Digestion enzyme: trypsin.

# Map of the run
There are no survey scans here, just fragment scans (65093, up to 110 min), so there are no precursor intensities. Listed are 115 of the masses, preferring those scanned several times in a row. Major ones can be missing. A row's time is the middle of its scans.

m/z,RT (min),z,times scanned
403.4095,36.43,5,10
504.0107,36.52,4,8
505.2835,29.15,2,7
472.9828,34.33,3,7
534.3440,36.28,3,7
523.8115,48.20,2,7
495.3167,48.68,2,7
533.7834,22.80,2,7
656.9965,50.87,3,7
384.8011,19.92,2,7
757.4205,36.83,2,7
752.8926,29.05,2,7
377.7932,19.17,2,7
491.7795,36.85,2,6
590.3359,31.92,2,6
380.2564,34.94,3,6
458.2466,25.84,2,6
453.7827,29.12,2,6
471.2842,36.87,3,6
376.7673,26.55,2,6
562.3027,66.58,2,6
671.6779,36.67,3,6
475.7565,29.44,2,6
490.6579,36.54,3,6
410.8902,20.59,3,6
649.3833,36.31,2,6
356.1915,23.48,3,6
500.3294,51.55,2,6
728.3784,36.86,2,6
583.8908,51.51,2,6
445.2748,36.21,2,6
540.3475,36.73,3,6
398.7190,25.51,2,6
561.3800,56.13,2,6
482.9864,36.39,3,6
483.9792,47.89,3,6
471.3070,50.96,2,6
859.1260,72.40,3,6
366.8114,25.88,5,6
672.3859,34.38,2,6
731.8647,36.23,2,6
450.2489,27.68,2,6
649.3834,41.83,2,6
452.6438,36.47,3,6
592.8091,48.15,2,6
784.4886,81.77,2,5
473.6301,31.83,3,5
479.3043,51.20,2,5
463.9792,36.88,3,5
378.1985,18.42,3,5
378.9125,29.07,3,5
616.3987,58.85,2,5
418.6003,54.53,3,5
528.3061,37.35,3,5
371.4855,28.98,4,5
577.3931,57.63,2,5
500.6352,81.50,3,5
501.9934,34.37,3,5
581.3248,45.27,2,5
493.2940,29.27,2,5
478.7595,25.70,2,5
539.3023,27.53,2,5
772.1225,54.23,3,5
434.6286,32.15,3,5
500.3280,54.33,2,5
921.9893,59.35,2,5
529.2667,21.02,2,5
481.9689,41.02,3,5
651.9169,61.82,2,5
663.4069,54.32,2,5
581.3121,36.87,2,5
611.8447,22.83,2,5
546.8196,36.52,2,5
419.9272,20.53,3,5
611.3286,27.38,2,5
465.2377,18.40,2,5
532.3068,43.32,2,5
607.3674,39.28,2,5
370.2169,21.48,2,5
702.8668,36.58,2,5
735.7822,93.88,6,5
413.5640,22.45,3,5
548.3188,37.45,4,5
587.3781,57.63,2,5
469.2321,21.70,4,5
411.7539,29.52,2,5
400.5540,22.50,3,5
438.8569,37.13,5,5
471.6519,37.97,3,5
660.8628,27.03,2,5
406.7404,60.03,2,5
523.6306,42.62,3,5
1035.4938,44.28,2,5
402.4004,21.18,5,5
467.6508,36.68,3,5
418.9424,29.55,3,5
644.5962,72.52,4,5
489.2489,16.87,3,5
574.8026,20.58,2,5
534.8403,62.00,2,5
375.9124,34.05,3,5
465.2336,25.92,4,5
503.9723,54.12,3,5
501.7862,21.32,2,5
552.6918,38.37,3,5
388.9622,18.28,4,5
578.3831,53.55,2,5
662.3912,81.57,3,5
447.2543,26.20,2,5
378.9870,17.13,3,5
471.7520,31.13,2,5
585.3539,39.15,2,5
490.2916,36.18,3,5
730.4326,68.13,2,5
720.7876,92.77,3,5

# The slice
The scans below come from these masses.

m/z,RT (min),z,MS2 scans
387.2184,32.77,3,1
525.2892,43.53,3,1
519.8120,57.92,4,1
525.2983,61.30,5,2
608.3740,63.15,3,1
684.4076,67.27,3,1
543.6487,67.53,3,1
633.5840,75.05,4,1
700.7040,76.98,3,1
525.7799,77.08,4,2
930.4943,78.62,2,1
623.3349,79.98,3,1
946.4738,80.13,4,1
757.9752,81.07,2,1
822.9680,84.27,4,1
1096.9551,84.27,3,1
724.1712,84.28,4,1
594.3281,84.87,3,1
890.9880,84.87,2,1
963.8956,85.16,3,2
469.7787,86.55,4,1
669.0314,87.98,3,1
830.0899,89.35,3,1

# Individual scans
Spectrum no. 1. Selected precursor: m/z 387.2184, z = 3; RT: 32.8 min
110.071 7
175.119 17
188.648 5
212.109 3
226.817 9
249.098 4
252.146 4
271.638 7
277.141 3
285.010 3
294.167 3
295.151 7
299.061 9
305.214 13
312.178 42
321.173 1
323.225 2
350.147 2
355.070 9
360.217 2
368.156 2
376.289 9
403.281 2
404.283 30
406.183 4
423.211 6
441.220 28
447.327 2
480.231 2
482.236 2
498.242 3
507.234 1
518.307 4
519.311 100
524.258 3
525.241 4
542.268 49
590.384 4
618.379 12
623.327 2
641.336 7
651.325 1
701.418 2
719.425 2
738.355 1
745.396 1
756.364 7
Likeliest peptide: [TMTpro]-VDVTEHR
Conf.: near certain, 99%
Peak assignments: y1 = 175.119, y2 = 312.178, y3 = 441.220, y4 = 542.268, y4²⁺ = 271.638, y5 = 641.336, y5²⁺ = 321.173, y6 = 756.364, b1 = 404.283, b2 = 519.311, b3 = 618.379, b4 = 719.425, y2-H2O = 294.167, y2-NH3 = 295.151, y3-H2O = 423.211, y3-H2O²⁺ = 212.109, y4-H2O = 524.258, y4-NH3 = 525.241, y5-H2O = 623.327, y6-H2O = 738.355, b4-H2O = 701.418, a1 = 376.289, a3 = 590.384, internal-TEH-H2O = 350.147, internal-TEH = 368.156, imm(H) = 110.071, cleaved tag = 305.214

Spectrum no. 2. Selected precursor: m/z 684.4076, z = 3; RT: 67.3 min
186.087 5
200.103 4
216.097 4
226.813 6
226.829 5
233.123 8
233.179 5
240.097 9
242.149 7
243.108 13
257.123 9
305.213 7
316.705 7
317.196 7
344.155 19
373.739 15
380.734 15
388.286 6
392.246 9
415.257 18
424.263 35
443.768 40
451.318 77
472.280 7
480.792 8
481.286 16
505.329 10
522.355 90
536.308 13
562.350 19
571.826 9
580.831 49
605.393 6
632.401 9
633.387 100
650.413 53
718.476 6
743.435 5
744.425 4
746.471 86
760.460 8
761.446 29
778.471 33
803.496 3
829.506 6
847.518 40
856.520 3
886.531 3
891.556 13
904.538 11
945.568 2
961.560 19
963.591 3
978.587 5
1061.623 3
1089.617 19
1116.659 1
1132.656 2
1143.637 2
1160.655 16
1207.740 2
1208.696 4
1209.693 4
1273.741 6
Likeliest peptide: [TMTpro]-SLGALTGGQALQQAK[TMTpro]
Conf.: near certain, 99%
Peak assignments: y1 = 451.318, y2 = 522.355, y3 = 650.413, y4 = 778.471, y5 = 891.556, b1 = 392.246, b2 = 505.329, b3 = 562.350, b4 = 633.387, b5 = 746.471, b6 = 847.518, b7 = 904.538, b8 = 961.560, b9 = 1089.617, b10 = 1160.655, b11 = 1273.741, y3-H2O = 632.401, y3-NH3²⁺ = 317.196, y4-H2O = 760.460, y4-NH3 = 761.446, y6-NH3 = 945.568, b6-H2O = 829.506, b7-H2O = 886.531, b10-NH3 = 1143.637, a4 = 605.393, a5 = 718.476, a9 = 1061.623, a10 = 1132.656, internal-GQ = 186.087, internal-QA = 200.103, internal-TGG = 216.097, internal-LQ = 242.149, internal-GGQ = 243.108, internal-QQ = 257.123, internal-TGGQ = 344.155, cleaved tag = 305.213

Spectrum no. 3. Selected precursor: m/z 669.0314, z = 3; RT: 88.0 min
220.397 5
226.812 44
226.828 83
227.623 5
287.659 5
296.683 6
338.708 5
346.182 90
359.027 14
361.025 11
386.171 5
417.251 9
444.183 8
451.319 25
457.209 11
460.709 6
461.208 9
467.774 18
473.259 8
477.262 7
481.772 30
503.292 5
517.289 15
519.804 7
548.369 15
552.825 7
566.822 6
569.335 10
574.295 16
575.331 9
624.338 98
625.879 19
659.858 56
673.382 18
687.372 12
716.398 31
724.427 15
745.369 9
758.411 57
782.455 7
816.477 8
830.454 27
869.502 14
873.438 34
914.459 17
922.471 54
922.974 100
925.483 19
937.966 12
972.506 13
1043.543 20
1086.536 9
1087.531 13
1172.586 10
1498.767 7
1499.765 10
Likeliest peptide: [TMTpro]-RMLQEAVDALLDNGR
Conf.: near certain, 99%
Peak assignments: y3 = 346.182, y4 = 461.208, y5 = 574.295, y6 = 687.372, y7 = 758.411, y8 = 873.438, y9 = 972.506, y10 = 1043.543, y11 = 1172.586, b2²⁺ = 296.683, b4²⁺ = 417.251, b5²⁺ = 481.772, b6²⁺ = 517.289, b7²⁺ = 566.822, b8²⁺ = 624.338, b9²⁺ = 659.858, b10²⁺ = 716.398, b12²⁺ = 830.454, y4-NH3 = 444.183, b2-NH3 = 575.331, b5-NH3²⁺ = 473.259

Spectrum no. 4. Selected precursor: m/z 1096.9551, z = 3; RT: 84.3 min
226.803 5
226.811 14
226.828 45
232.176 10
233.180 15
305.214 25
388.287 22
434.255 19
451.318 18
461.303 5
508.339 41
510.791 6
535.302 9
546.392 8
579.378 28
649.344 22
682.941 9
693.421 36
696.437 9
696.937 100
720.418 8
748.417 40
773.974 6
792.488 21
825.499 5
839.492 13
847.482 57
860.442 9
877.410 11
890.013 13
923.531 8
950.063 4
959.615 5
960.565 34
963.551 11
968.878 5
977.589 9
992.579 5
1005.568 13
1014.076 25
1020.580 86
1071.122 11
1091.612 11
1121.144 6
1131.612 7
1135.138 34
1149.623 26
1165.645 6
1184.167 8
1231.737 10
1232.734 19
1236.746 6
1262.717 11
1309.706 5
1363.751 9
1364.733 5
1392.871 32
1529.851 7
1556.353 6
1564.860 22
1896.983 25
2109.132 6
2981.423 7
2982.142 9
Likeliest peptide: [TMTpro]-ETNVVLK[TMTpro]PGMTFTIEPMVNAGK[TMTpro]
Conf.: near certain, 99%
Peak assignments: y1 = 451.318, y2 = 508.339, y3 = 579.378, y4 = 693.421, y5 = 792.488, y6 = 923.531, y7 = 1020.580, y7²⁺ = 510.791, y8 = 1149.623, y9 = 1262.717, y10 = 1363.751, y15 = 1896.983, b1 = 434.255, b2 = 535.302, b3 = 649.344, b4 = 748.417, b5 = 847.482, b6 = 960.565, b7 = 1392.871, b7²⁺ = 696.937, b9²⁺ = 773.974, b10²⁺ = 839.492, b11²⁺ = 890.013, b12²⁺ = 963.551, b13²⁺ = 1014.076, b15²⁺ = 1135.138, y8-H2O = 1131.612, b13-NH3²⁺ = 1005.568, a4 = 720.418, internal-LK[TMTpro] = 546.392, cleaved tag = 305.214

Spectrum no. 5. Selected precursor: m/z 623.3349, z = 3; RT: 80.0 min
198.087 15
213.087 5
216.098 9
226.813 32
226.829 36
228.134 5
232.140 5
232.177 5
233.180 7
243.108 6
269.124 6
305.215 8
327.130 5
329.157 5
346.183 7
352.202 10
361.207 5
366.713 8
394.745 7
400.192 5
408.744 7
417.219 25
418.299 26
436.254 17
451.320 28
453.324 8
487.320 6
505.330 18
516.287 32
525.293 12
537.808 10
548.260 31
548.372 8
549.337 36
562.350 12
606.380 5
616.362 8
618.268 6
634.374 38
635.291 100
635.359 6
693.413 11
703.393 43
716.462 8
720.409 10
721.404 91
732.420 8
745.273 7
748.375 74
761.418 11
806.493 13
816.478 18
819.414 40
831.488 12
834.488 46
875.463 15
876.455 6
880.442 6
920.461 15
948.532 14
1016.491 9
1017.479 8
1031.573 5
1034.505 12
Likeliest peptide: [TMTpro]-LSESINTALSMANGR
Conf.: likely, 65%
Could also be: [TMTpro]-LSESINTAISMANGR - long shot, 35%
The sequence fits with Ile and with Leu.
Peak assignments (best match): y2 = 232.140, y3 = 346.183, y4 = 417.219, y5 = 548.260, y6 = 635.291, y7 = 748.375, y8 = 819.414, y9 = 920.461, y10 = 1034.505, b1 = 418.299, b2 = 505.330, b3 = 634.374, b4 = 721.404, b5 = 834.488, b6 = 948.532, y3-NH3 = 329.157, y4-NH3 = 400.192, y6-NH3 = 618.268, y10-H2O = 1016.491, y10-NH3 = 1017.479, b2-H2O = 487.320, b3-H2O = 616.362, b4-H2O = 703.393, b5-H2O = 816.478, b7-H2O = 1031.573, a3 = 606.380, a4 = 693.413, a5 = 806.493, internal-NT-H2O = 198.087, internal-NT = 216.098, internal-IN = 228.134, internal-ANG = 243.108, cleaved tag = 305.215

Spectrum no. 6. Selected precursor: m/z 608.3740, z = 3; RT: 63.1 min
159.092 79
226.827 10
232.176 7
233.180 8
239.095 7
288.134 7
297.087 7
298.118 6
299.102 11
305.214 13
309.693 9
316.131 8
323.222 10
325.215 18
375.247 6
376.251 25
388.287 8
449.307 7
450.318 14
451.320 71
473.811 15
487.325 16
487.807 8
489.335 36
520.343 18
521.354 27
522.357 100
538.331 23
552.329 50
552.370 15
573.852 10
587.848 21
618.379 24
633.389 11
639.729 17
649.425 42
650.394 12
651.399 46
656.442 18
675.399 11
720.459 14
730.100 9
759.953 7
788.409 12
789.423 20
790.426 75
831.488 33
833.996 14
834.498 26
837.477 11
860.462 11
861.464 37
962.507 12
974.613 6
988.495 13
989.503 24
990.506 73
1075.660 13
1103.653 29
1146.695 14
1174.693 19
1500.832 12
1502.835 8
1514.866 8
Likeliest peptide: [TMTpro]-RLVPGFEAPTK[TMTpro]
Conf.: near certain, 99%
Peak assignments: y1 = 451.320, y2 = 552.370, y3 = 649.425, y3²⁺ = 325.215, y4 = 720.459, b6 = 974.613, b6²⁺ = 487.807, b7 = 1103.653, b7²⁺ = 552.329, b8 = 1174.693, b8²⁺ = 587.848, y5-H2O = 831.488, b3-NH3 = 656.442, a7 = 1075.660, a8 = 1146.695, cleaved tag = 305.214

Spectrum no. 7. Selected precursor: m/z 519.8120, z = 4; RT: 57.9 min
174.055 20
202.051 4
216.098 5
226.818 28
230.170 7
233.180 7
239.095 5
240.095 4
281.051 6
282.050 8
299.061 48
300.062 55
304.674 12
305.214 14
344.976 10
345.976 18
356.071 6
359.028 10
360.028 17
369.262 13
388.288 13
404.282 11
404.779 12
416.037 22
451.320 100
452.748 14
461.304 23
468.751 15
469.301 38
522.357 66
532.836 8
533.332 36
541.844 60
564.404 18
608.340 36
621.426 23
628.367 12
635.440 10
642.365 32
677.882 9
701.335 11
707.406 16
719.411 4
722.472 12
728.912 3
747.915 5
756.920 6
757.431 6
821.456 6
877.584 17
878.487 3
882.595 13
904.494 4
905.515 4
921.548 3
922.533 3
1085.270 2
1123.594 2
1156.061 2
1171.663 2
Likeliest peptide: none found

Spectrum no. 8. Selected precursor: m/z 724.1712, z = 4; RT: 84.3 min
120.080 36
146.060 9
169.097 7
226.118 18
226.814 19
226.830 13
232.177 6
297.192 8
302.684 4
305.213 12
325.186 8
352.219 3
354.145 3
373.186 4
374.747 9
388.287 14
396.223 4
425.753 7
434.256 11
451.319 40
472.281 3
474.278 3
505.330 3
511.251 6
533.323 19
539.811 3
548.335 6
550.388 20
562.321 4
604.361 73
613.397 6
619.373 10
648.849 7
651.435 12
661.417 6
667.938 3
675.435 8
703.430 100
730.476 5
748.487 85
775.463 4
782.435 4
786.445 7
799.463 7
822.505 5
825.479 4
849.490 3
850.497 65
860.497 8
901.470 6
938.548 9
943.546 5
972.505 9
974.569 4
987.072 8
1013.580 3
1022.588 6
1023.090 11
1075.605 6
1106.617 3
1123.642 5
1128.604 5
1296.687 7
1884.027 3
Likeliest peptide: [TMTpro]-EVAVFPAGVADK[TMTpro]YW[Trp->Kynurenin]PTVK[TMTpro]
Conf.: very likely, 85%
Peak assignments: y1 = 451.319, y2 = 550.388, y3 = 651.435, y4 = 748.487, y4²⁺ = 374.747, y9²⁺ = 860.497, y13²⁺ = 1022.588, b1 = 434.256, b2 = 533.323, b3 = 604.361, b4 = 703.430, b5 = 850.497, b8 = 1075.605, y4-H2O = 730.476, y13-H2O²⁺ = 1013.580, a2 = 505.330, a4 = 675.435, a5 = 822.505, internal-PA = 169.097, internal-PAG = 226.118, internal-PAGV = 325.186, internal-YW[Trp->Kynurenin] = 354.145, internal-FPAG = 373.186, internal-PAGVA = 396.223, internal-PAGVAD = 511.251, internal-DK[TMTpro] = 548.335, internal-ADK[TMTpro] = 619.373, internal-ADK[TMTpro]Y = 782.435, internal-K[TMTpro]YW[Trp->Kynurenin] = 786.445, internal-DK[TMTpro]YW[Trp->Kynurenin] = 901.470, imm(F) = 120.080, cleaved tag = 305.213, y13²⁺ iso1 = 1023.090

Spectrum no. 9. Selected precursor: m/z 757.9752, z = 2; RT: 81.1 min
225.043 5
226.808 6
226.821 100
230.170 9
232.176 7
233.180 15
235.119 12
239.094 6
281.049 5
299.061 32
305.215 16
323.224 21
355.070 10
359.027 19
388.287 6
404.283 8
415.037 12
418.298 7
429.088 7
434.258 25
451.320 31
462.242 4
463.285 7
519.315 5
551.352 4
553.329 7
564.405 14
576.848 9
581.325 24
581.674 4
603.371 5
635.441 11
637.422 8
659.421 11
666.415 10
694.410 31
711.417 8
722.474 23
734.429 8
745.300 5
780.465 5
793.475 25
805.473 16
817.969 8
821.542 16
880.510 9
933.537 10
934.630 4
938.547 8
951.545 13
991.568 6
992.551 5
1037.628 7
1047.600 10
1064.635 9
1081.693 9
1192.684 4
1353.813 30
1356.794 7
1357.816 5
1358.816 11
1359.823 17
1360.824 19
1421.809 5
Likeliest peptide: [TMTpro]-EFIVSALK[TMTpro]
Conf.: near certain, 99%
Peak assignments: y1 = 451.320, y2 = 564.405, y3 = 635.441, y4 = 722.474, y5 = 821.542, y6 = 934.630, y7 = 1081.693, b1 = 434.258, b2 = 581.325, b3 = 694.410, b4 = 793.475, b5 = 880.510, b6 = 951.545, b7 = 1064.635, b6-H2O = 933.537, a2 = 553.329, a3 = 666.415, cleaved tag = 305.215

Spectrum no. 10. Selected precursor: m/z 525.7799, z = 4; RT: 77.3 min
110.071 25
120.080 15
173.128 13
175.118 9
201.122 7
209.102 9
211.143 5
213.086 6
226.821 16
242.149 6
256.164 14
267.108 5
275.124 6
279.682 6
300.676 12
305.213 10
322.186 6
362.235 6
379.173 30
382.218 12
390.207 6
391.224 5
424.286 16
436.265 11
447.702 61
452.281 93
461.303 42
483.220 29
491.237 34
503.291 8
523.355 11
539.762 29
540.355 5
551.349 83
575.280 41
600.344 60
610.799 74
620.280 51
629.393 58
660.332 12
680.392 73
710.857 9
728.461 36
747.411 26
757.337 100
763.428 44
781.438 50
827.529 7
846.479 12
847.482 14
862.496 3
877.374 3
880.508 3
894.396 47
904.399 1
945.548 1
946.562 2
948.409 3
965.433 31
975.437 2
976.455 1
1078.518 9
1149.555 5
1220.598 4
Likeliest peptide: [TMTpro]-FVETVAALAHHEGMGAR
Conf.: near certain, 99%
Peak assignments: y1 = 175.118, y5 = 491.237, y6 = 620.280, y7 = 757.337, y7²⁺ = 379.173, y8 = 894.396, y8²⁺ = 447.702, y9 = 965.433, y9²⁺ = 483.220, y10 = 1078.518, y10²⁺ = 539.762, y11 = 1149.555, y11²⁺ = 575.280, y12 = 1220.598, y12²⁺ = 610.799, y13²⁺ = 660.332, y14²⁺ = 710.857, b1 = 452.281, b2 = 551.349, b3 = 680.392, b4 = 781.438, b5 = 880.508, y8-NH3 = 877.374, y9-NH3 = 948.409, b4-H2O = 763.428, b5-H2O = 862.496, a1 = 424.286, a2 = 523.355, internal-TV-CO = 173.128, internal-TV = 201.122, internal-AH = 209.102, internal-VAA = 242.149, internal-AAL = 256.164, internal-HE = 267.108, internal-HH = 275.124, internal-LAH = 322.186, imm(H) = 110.071, imm(F) = 120.080, cleaved tag = 305.213
Apparently also in the isolation window: [TMTpro]-GVPAVVFPIQSR/3 at m/z 525.32, with y3 = 390.207, b2 = 461.303, y4 = 503.291, y5 = 600.344, b4 = 629.393, b5 = 728.461, y6 = 747.411, b6 = 827.529, y7 = 846.479, y8 = 945.548

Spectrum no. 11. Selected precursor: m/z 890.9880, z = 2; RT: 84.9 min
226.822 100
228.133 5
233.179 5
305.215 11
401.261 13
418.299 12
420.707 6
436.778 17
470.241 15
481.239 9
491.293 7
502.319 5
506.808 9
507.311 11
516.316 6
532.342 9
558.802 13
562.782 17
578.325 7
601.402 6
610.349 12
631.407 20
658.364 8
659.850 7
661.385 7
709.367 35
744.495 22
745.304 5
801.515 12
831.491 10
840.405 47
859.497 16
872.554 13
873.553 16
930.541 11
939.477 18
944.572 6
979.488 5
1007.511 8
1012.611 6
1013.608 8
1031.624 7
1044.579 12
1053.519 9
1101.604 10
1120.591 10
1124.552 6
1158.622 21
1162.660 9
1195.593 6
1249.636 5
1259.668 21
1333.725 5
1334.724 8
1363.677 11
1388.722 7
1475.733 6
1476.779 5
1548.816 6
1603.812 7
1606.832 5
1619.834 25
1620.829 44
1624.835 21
Likeliest peptide: [TMTpro]-LNELGLQFMQGAR
Conf.: very likely, 90%
Peak assignments: y9 = 1007.511, y10 = 1120.591, y11 = 1249.636, y12 = 1363.677, b1 = 418.299, b2 = 532.342, b3 = 661.385, b5 = 831.491, b6 = 944.572, b9-NH3 = 1333.725, cleaved tag = 305.215

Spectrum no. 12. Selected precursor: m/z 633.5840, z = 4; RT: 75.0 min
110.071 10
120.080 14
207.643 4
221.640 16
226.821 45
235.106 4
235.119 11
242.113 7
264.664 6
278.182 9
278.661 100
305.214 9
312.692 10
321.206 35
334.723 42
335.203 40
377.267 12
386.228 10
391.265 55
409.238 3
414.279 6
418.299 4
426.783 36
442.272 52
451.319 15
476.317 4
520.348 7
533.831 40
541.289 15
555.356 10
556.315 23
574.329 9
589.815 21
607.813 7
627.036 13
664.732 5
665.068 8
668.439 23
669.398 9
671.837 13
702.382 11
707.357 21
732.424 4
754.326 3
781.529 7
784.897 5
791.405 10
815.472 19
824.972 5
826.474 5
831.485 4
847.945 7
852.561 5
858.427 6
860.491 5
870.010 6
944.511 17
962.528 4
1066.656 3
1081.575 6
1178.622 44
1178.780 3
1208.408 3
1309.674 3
Likeliest peptide: [TMTpro]-HNLFFSATMPHEIQTLANR
Conf.: near certain, 99%
Peak assignments: y5 = 574.329, y6 = 702.382, y7 = 815.472, y8 = 944.511, y9 = 1081.575, y9²⁺ = 541.289, y10 = 1178.622, y10²⁺ = 589.815, y11 = 1309.674, y14²⁺ = 784.897, y15²⁺ = 858.427, b1 = 442.272, b1²⁺ = 221.640, b2 = 556.315, b2²⁺ = 278.661, b3 = 669.398, b3²⁺ = 335.203, a1 = 414.279, internal-FS = 235.106, internal-PH = 235.119, imm(H) = 110.071, imm(F) = 120.080, cleaved tag = 305.214

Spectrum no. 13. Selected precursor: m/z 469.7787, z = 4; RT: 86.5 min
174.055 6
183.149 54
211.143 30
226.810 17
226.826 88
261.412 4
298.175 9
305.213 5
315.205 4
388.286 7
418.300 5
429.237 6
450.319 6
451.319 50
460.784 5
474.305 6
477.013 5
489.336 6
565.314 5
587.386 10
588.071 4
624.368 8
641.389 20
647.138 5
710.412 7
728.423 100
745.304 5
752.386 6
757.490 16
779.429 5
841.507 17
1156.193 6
Likeliest peptide: unassigned

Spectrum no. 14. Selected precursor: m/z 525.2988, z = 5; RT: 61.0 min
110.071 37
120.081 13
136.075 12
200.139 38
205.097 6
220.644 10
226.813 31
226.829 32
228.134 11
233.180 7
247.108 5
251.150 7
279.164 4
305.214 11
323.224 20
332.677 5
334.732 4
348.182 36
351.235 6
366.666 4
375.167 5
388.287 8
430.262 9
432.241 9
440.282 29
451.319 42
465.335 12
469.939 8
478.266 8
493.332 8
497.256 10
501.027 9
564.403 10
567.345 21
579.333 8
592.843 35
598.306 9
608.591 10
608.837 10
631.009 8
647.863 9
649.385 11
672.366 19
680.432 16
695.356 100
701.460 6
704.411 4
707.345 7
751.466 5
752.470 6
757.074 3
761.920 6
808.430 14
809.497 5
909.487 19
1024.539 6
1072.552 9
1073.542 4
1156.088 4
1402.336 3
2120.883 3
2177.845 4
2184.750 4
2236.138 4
Likeliest peptide: no reliable match

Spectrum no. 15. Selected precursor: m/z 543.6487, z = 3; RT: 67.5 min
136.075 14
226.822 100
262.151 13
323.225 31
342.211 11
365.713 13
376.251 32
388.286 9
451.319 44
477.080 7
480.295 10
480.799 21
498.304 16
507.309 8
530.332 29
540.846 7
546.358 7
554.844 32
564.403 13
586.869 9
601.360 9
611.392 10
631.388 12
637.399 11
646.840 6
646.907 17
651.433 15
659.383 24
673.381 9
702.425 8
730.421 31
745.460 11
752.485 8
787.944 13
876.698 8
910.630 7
Likeliest peptide: [TMTpro]-APWAM[Oxidation]TSLK[TMTpro]
Conf.: near certain, 99%
Peak assignments: y1 = 451.319, y2 = 564.403, y3 = 651.433, y4 = 752.485, b1 = 376.251, b3 = 659.383, b4 = 730.421, a3 = 631.388, a4 = 702.425

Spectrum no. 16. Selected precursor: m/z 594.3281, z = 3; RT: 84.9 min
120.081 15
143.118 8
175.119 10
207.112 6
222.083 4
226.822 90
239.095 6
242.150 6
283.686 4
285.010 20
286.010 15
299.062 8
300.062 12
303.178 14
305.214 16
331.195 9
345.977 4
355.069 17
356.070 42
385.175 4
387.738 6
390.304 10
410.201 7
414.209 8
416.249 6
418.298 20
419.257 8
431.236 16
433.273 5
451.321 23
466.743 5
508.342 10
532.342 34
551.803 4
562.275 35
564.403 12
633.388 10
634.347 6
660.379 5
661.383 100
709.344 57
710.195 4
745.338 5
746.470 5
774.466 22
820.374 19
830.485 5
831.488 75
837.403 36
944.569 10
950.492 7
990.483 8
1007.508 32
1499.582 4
Same neutral mass as scan 11, at another charge and at about the same time. The peaks in common include that scan's b1, b2, b3, b5, b6 and y9.
Likeliest peptide: [TMTpro]-LNELGLQFMQGAR
Conf.: near certain, 99%
Peak assignments: y1 = 175.119, y3 = 303.178, y4 = 431.236, y5 = 562.275, y6 = 709.344, y7 = 837.403, y8 = 950.492, y9 = 1007.508, b1 = 418.298, b2 = 532.342, b3 = 661.383, b4 = 774.466, b5 = 831.488, b6 = 944.569, y4-NH3 = 414.209, y7-NH3 = 820.374, y9-NH3 = 990.483, a1 = 390.304, a3 = 633.388, a4 = 746.470, internal-LQ = 242.150, imm(F) = 120.081, cleaved tag = 305.214

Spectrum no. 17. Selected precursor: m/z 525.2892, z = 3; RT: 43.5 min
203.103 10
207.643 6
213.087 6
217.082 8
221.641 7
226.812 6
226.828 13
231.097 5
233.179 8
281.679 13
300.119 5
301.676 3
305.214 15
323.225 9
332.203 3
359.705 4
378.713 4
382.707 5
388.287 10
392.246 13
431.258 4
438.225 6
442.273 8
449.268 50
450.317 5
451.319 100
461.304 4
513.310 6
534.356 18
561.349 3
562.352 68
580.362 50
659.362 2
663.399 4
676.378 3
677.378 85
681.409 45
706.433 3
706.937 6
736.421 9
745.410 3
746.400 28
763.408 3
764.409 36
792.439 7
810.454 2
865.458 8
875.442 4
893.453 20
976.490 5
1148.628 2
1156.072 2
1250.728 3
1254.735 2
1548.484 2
Likeliest peptide: [TMTpro]-SGLDSETEK[TMTpro]
Conf.: near certain, 99%
Peak assignments: y1 = 451.319, y2 = 580.362, y3 = 681.409, y4 = 810.454, b1 = 392.246, b2 = 449.268, b3 = 562.352, b4 = 677.378, b5 = 764.409, b6 = 893.453, y2-H2O²⁺ = 281.679, y3-H2O = 663.399, y3-H2O²⁺ = 332.203, y4-H2O = 792.439, b2-H2O = 431.258, b4-H2O = 659.362, b5-H2O = 746.400, b6-H2O = 875.442, b7-H2O = 976.490, a3 = 534.356, a6 = 865.458, internal-ET-CO = 203.103, internal-ET-H2O = 213.087, internal-SE = 217.082, internal-ET = 231.097, cleaved tag = 305.214

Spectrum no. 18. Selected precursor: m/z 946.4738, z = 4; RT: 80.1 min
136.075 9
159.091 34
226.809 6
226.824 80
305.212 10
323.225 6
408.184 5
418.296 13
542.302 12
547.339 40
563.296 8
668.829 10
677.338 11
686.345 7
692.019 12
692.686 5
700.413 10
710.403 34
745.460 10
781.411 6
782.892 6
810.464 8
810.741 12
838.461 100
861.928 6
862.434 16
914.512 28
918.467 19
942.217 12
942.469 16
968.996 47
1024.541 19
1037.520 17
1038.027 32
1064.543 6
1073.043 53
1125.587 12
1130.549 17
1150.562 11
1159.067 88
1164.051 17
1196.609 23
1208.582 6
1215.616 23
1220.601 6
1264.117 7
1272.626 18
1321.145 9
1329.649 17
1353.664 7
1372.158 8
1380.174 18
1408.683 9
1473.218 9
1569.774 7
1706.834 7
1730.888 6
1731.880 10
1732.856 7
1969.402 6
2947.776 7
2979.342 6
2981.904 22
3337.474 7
Likeliest peptide: [TMTpro]-LEYQWTNNIGDAHTIGTRPDNGMLSLGVSYR
Conf.: near certain, 99%
Peak assignments: y7 = 781.411, y11 = 1196.609, y13 = 1408.683, y14²⁺ = 782.892, y16²⁺ = 861.928, y17²⁺ = 918.467, y18²⁺ = 968.996, y19²⁺ = 1037.520, y19³⁺ = 692.019, y20²⁺ = 1073.043, y21²⁺ = 1130.549, y22²⁺ = 1159.067, y23²⁺ = 1215.616, y23³⁺ = 810.741, y24²⁺ = 1272.626, y25²⁺ = 1329.649, y26²⁺ = 1380.174, y27²⁺ = 1473.218, b1 = 418.296, b2 = 547.339, b3 = 710.403, b4 = 838.461, b5 = 1024.541, b6 = 1125.587, b8 = 1353.664, y3-NH3 = 408.184, y5-H2O = 563.296, y10-H2O = 1064.543, y22-NH3²⁺ = 1150.562, y24-NH3²⁺ = 1264.117, y25-NH3²⁺ = 1321.145, a4 = 810.464, parent-NH3⁴⁺ = 942.217, imm(Y) = 136.075, imm(W) = 159.091, cleaved tag = 305.212, parent-NH3⁴⁺ iso1 = 942.469, y19²⁺ iso1 = 1038.027

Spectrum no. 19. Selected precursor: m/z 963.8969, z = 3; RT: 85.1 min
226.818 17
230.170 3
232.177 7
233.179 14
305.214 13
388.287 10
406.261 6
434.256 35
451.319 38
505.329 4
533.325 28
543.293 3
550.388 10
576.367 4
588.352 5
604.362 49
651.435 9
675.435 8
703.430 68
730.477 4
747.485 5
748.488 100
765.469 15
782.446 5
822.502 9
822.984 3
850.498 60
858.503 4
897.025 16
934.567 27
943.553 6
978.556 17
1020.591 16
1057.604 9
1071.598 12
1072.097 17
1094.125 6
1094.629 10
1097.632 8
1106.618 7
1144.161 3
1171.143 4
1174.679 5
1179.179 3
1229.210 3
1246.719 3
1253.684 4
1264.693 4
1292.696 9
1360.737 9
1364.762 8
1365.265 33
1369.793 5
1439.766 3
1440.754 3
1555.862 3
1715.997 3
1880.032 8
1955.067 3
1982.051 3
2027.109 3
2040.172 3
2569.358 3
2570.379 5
Compared with scan 8, the neutral mass is about 3.99 Da lighter. Recurring here: scan 8's b2, b3, b4, b5, y1, y2, y3 and y4. Moved by the same mass, divided by the ion's charge: scan 8's y9²⁺ to 858.503, y13²⁺ to 1020.591.
Likeliest peptide: [TMTpro]-EVAVFPAGVADK[TMTpro]YWPTVK[TMTpro]
Conf.: near certain, 99%
Peak assignments: y1 = 451.319, y2 = 550.388, y3 = 651.435, y4 = 748.488, y5 = 934.567, y6 = 1097.632, y7²⁺ = 765.469, y8²⁺ = 822.984, y9 = 1715.997, y9²⁺ = 858.503, y13 = 2040.172, y13²⁺ = 1020.591, y14²⁺ = 1094.125, y16²⁺ = 1179.179, b1 = 434.256, b2 = 533.325, b3 = 604.362, b4 = 703.430, b5 = 850.498, b9 = 1174.679, b11 = 1360.737, b12²⁺ = 897.025, b13²⁺ = 978.556, b14²⁺ = 1071.598, y4-H2O = 730.477, b8-H2O = 1057.604, a1 = 406.261, a2 = 505.329, a3 = 576.367, a4 = 675.435, a5 = 822.502, internal-K[TMTpro]YW = 782.446, cleaved tag = 305.214, b14²⁺ iso1 = 1072.097, y14²⁺ iso1 = 1094.629

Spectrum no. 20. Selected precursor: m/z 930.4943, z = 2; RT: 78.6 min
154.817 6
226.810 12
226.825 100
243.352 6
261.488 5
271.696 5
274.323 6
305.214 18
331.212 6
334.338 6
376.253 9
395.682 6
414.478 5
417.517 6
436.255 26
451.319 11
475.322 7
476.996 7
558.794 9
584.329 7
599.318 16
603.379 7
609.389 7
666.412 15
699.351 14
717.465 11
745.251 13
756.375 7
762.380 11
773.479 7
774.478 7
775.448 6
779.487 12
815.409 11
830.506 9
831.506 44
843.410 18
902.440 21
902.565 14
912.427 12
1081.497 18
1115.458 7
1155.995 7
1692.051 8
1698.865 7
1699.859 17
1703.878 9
Likeliest peptide: [TMTpro]-MYYGFDIGGTK[TMTpro]
Conf.: near certain, 99%
Peak assignments: y1 = 451.319, y3 = 609.389, y4 = 666.412, y5 = 779.487, b1 = 436.255, b2 = 599.318, b3 = 762.380, b6 = 1081.497, cleaved tag = 305.214

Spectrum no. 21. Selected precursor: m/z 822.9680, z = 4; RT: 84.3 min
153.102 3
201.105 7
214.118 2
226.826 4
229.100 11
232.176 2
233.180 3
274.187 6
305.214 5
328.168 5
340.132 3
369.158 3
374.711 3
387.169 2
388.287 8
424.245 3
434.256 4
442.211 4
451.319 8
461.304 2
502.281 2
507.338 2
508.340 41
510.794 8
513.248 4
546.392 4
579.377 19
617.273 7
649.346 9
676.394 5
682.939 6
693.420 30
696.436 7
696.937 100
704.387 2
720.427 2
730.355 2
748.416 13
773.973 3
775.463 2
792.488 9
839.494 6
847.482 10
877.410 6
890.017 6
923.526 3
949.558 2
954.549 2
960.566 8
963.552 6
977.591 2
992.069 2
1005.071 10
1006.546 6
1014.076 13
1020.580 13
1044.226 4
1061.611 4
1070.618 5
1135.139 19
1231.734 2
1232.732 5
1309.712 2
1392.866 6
Same neutral mass as scan 4, at another charge and at about the same time. Shared peaks include that scan's y1, y2, y3, y4, y5, y6, y7 and y7²⁺.
Likeliest peptide: [TMTpro]-ETNVVLK[TMTpro]PGMTFTIEPMVNAGK[TMTpro]
Conf.: near certain, 99%
Peak assignments: y1 = 451.319, y2 = 508.340, y3 = 579.377, y4 = 693.420, y5 = 792.488, y6 = 923.526, y7 = 1020.580, y7²⁺ = 510.794, b1 = 434.256, b3 = 649.346, b4 = 748.416, b5 = 847.482, b6 = 960.566, b7 = 1392.866, b7²⁺ = 696.937, b9²⁺ = 773.973, b10²⁺ = 839.494, b11²⁺ = 890.017, b12²⁺ = 963.552, b13²⁺ = 1014.076, b14²⁺ = 1070.618, b15²⁺ = 1135.139, y4-NH3 = 676.394, y5-NH3 = 775.463, y7-NH3²⁺ = 502.281, b12-H2O²⁺ = 954.549, b13-H2O²⁺ = 1005.071, b14-H2O²⁺ = 1061.611, internal-PM-CO = 201.105, internal-NV = 214.118, internal-PM = 229.100, internal-PMV = 328.168, internal-PGMT = 387.169, internal-PMVN = 442.211, internal-PMVNA = 513.248, internal-LK[TMTpro] = 546.392, cleaved tag = 305.214

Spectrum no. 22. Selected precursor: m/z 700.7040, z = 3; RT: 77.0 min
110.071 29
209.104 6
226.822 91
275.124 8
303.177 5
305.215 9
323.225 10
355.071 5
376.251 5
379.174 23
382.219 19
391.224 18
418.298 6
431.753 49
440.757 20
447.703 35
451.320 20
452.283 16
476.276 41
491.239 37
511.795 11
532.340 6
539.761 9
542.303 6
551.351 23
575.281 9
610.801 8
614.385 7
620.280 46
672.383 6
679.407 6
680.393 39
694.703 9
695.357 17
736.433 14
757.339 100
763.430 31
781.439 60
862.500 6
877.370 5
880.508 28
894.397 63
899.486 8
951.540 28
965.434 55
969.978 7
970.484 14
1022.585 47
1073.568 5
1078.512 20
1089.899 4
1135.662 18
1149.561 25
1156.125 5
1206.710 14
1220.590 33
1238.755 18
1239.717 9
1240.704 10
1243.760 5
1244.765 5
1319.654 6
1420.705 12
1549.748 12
The same neutral mass as scan 10, in a different charge state and at about the same time. The peaks in common include that scan's y8²⁺, y9, y10, y10²⁺, y11, y11²⁺, y12 and y12²⁺.
Likeliest peptide: [TMTpro]-FVETVAALAHHEGMGAR
Conf.: near certain, 99%
Peak assignments: y3 = 303.177, y5 = 491.239, y6 = 620.280, y7 = 757.339, y7²⁺ = 379.174, y8 = 894.397, y8²⁺ = 447.703, y9 = 965.434, y10 = 1078.512, y10²⁺ = 539.761, y11 = 1149.561, y11²⁺ = 575.281, y12 = 1220.590, y12²⁺ = 610.801, y13 = 1319.654, y14 = 1420.705, y15 = 1549.748, b1 = 452.283, b2 = 551.351, b3 = 680.393, b4 = 781.439, b5 = 880.508, b6 = 951.540, b7 = 1022.585, b8 = 1135.662, b9 = 1206.710, b10²⁺ = 672.383, y8-NH3 = 877.370, b4-H2O = 763.430, b5-H2O = 862.500, parent-H2O³⁺ = 694.703, internal-AH = 209.104, internal-HH = 275.124, imm(H) = 110.071, cleaved tag = 305.215

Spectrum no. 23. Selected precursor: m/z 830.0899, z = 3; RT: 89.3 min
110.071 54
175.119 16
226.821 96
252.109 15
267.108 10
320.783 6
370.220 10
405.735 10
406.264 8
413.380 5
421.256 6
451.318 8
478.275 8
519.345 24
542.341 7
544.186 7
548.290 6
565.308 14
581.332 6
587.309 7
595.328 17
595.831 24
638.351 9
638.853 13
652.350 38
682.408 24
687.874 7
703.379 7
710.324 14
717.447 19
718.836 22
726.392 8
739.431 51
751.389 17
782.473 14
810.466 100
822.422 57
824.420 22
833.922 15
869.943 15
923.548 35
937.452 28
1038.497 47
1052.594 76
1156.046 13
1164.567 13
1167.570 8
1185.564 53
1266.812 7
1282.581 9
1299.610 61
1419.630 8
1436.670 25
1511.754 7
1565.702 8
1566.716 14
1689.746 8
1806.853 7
Likeliest peptide: [TMTpro]-TLYGALEHNFTDAWSGFVR
Conf.: near certain, 99%
Peak assignments: y1 = 175.119, y3 = 421.256, y4 = 478.275, y5 = 565.308, y6 = 751.389, y7 = 822.422, y8 = 937.452, y9 = 1038.497, y10 = 1185.564, y11 = 1299.610, y12 = 1436.670, y12²⁺ = 718.836, y13 = 1565.702, y16 = 1806.853, b1 = 406.264, b2 = 519.345, b3 = 682.408, b4 = 739.431, b5 = 810.466, b6 = 923.548, b7 = 1052.594, b8²⁺ = 595.328, b9²⁺ = 652.350, b12²⁺ = 833.922, y11-NH3 = 1282.581, y12-NH3 = 1419.630, y12-NH3²⁺ = 710.324, a5 = 782.473, parent-NH3³⁺ = 824.420, internal-HN = 252.109, internal-EH = 267.108, imm(H) = 110.071, b8²⁺ iso1 = 595.831, y13 iso1 = 1566.716

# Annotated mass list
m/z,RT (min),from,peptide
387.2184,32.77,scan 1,[TMTpro]-VDVTEHR
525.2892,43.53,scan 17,[TMTpro]-SGLDSETEK[TMTpro]
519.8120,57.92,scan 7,not assigned
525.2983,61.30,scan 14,not assigned
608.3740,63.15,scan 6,[TMTpro]-RLVPGFEAPTK[TMTpro]
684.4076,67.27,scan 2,[TMTpro]-SLGALTGGQALQQAK[TMTpro]
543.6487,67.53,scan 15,[TMTpro]-APWAM[Oxidation]TSLK[TMTpro]
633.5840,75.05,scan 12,[TMTpro]-HNLFFSATMPHEIQTLANR
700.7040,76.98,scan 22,[TMTpro]-FVETVAALAHHEGMGAR
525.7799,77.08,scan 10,[TMTpro]-FVETVAALAHHEGMGAR
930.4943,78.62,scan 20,[TMTpro]-MYYGFDIGGTK[TMTpro]
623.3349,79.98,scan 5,[TMTpro]-LSESINTALSMANGR (I or L uncertain)
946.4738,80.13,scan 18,[TMTpro]-LEYQWTNNIGDAHTIGTRPDNGMLSLGVSYR
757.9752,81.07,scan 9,[TMTpro]-EFIVSALK[TMTpro]
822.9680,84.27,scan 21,[TMTpro]-ETNVVLK[TMTpro]PGMTFTIEPMVNAGK[TMTpro]
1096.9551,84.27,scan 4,[TMTpro]-ETNVVLK[TMTpro]PGMTFTIEPMVNAGK[TMTpro]
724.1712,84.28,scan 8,[TMTpro]-EVAVFPAGVADK[TMTpro]YW[Trp->Kynurenin]PTVK[TMTpro]
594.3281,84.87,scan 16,[TMTpro]-LNELGLQFMQGAR
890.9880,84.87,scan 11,[TMTpro]-LNELGLQFMQGAR
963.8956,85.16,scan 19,[TMTpro]-EVAVFPAGVADK[TMTpro]YWPTVK[TMTpro]
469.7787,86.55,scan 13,not assigned
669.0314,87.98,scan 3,[TMTpro]-RMLQEAVDALLDNGR
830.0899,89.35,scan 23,[TMTpro]-TLYGALEHNFTDAWSGFVR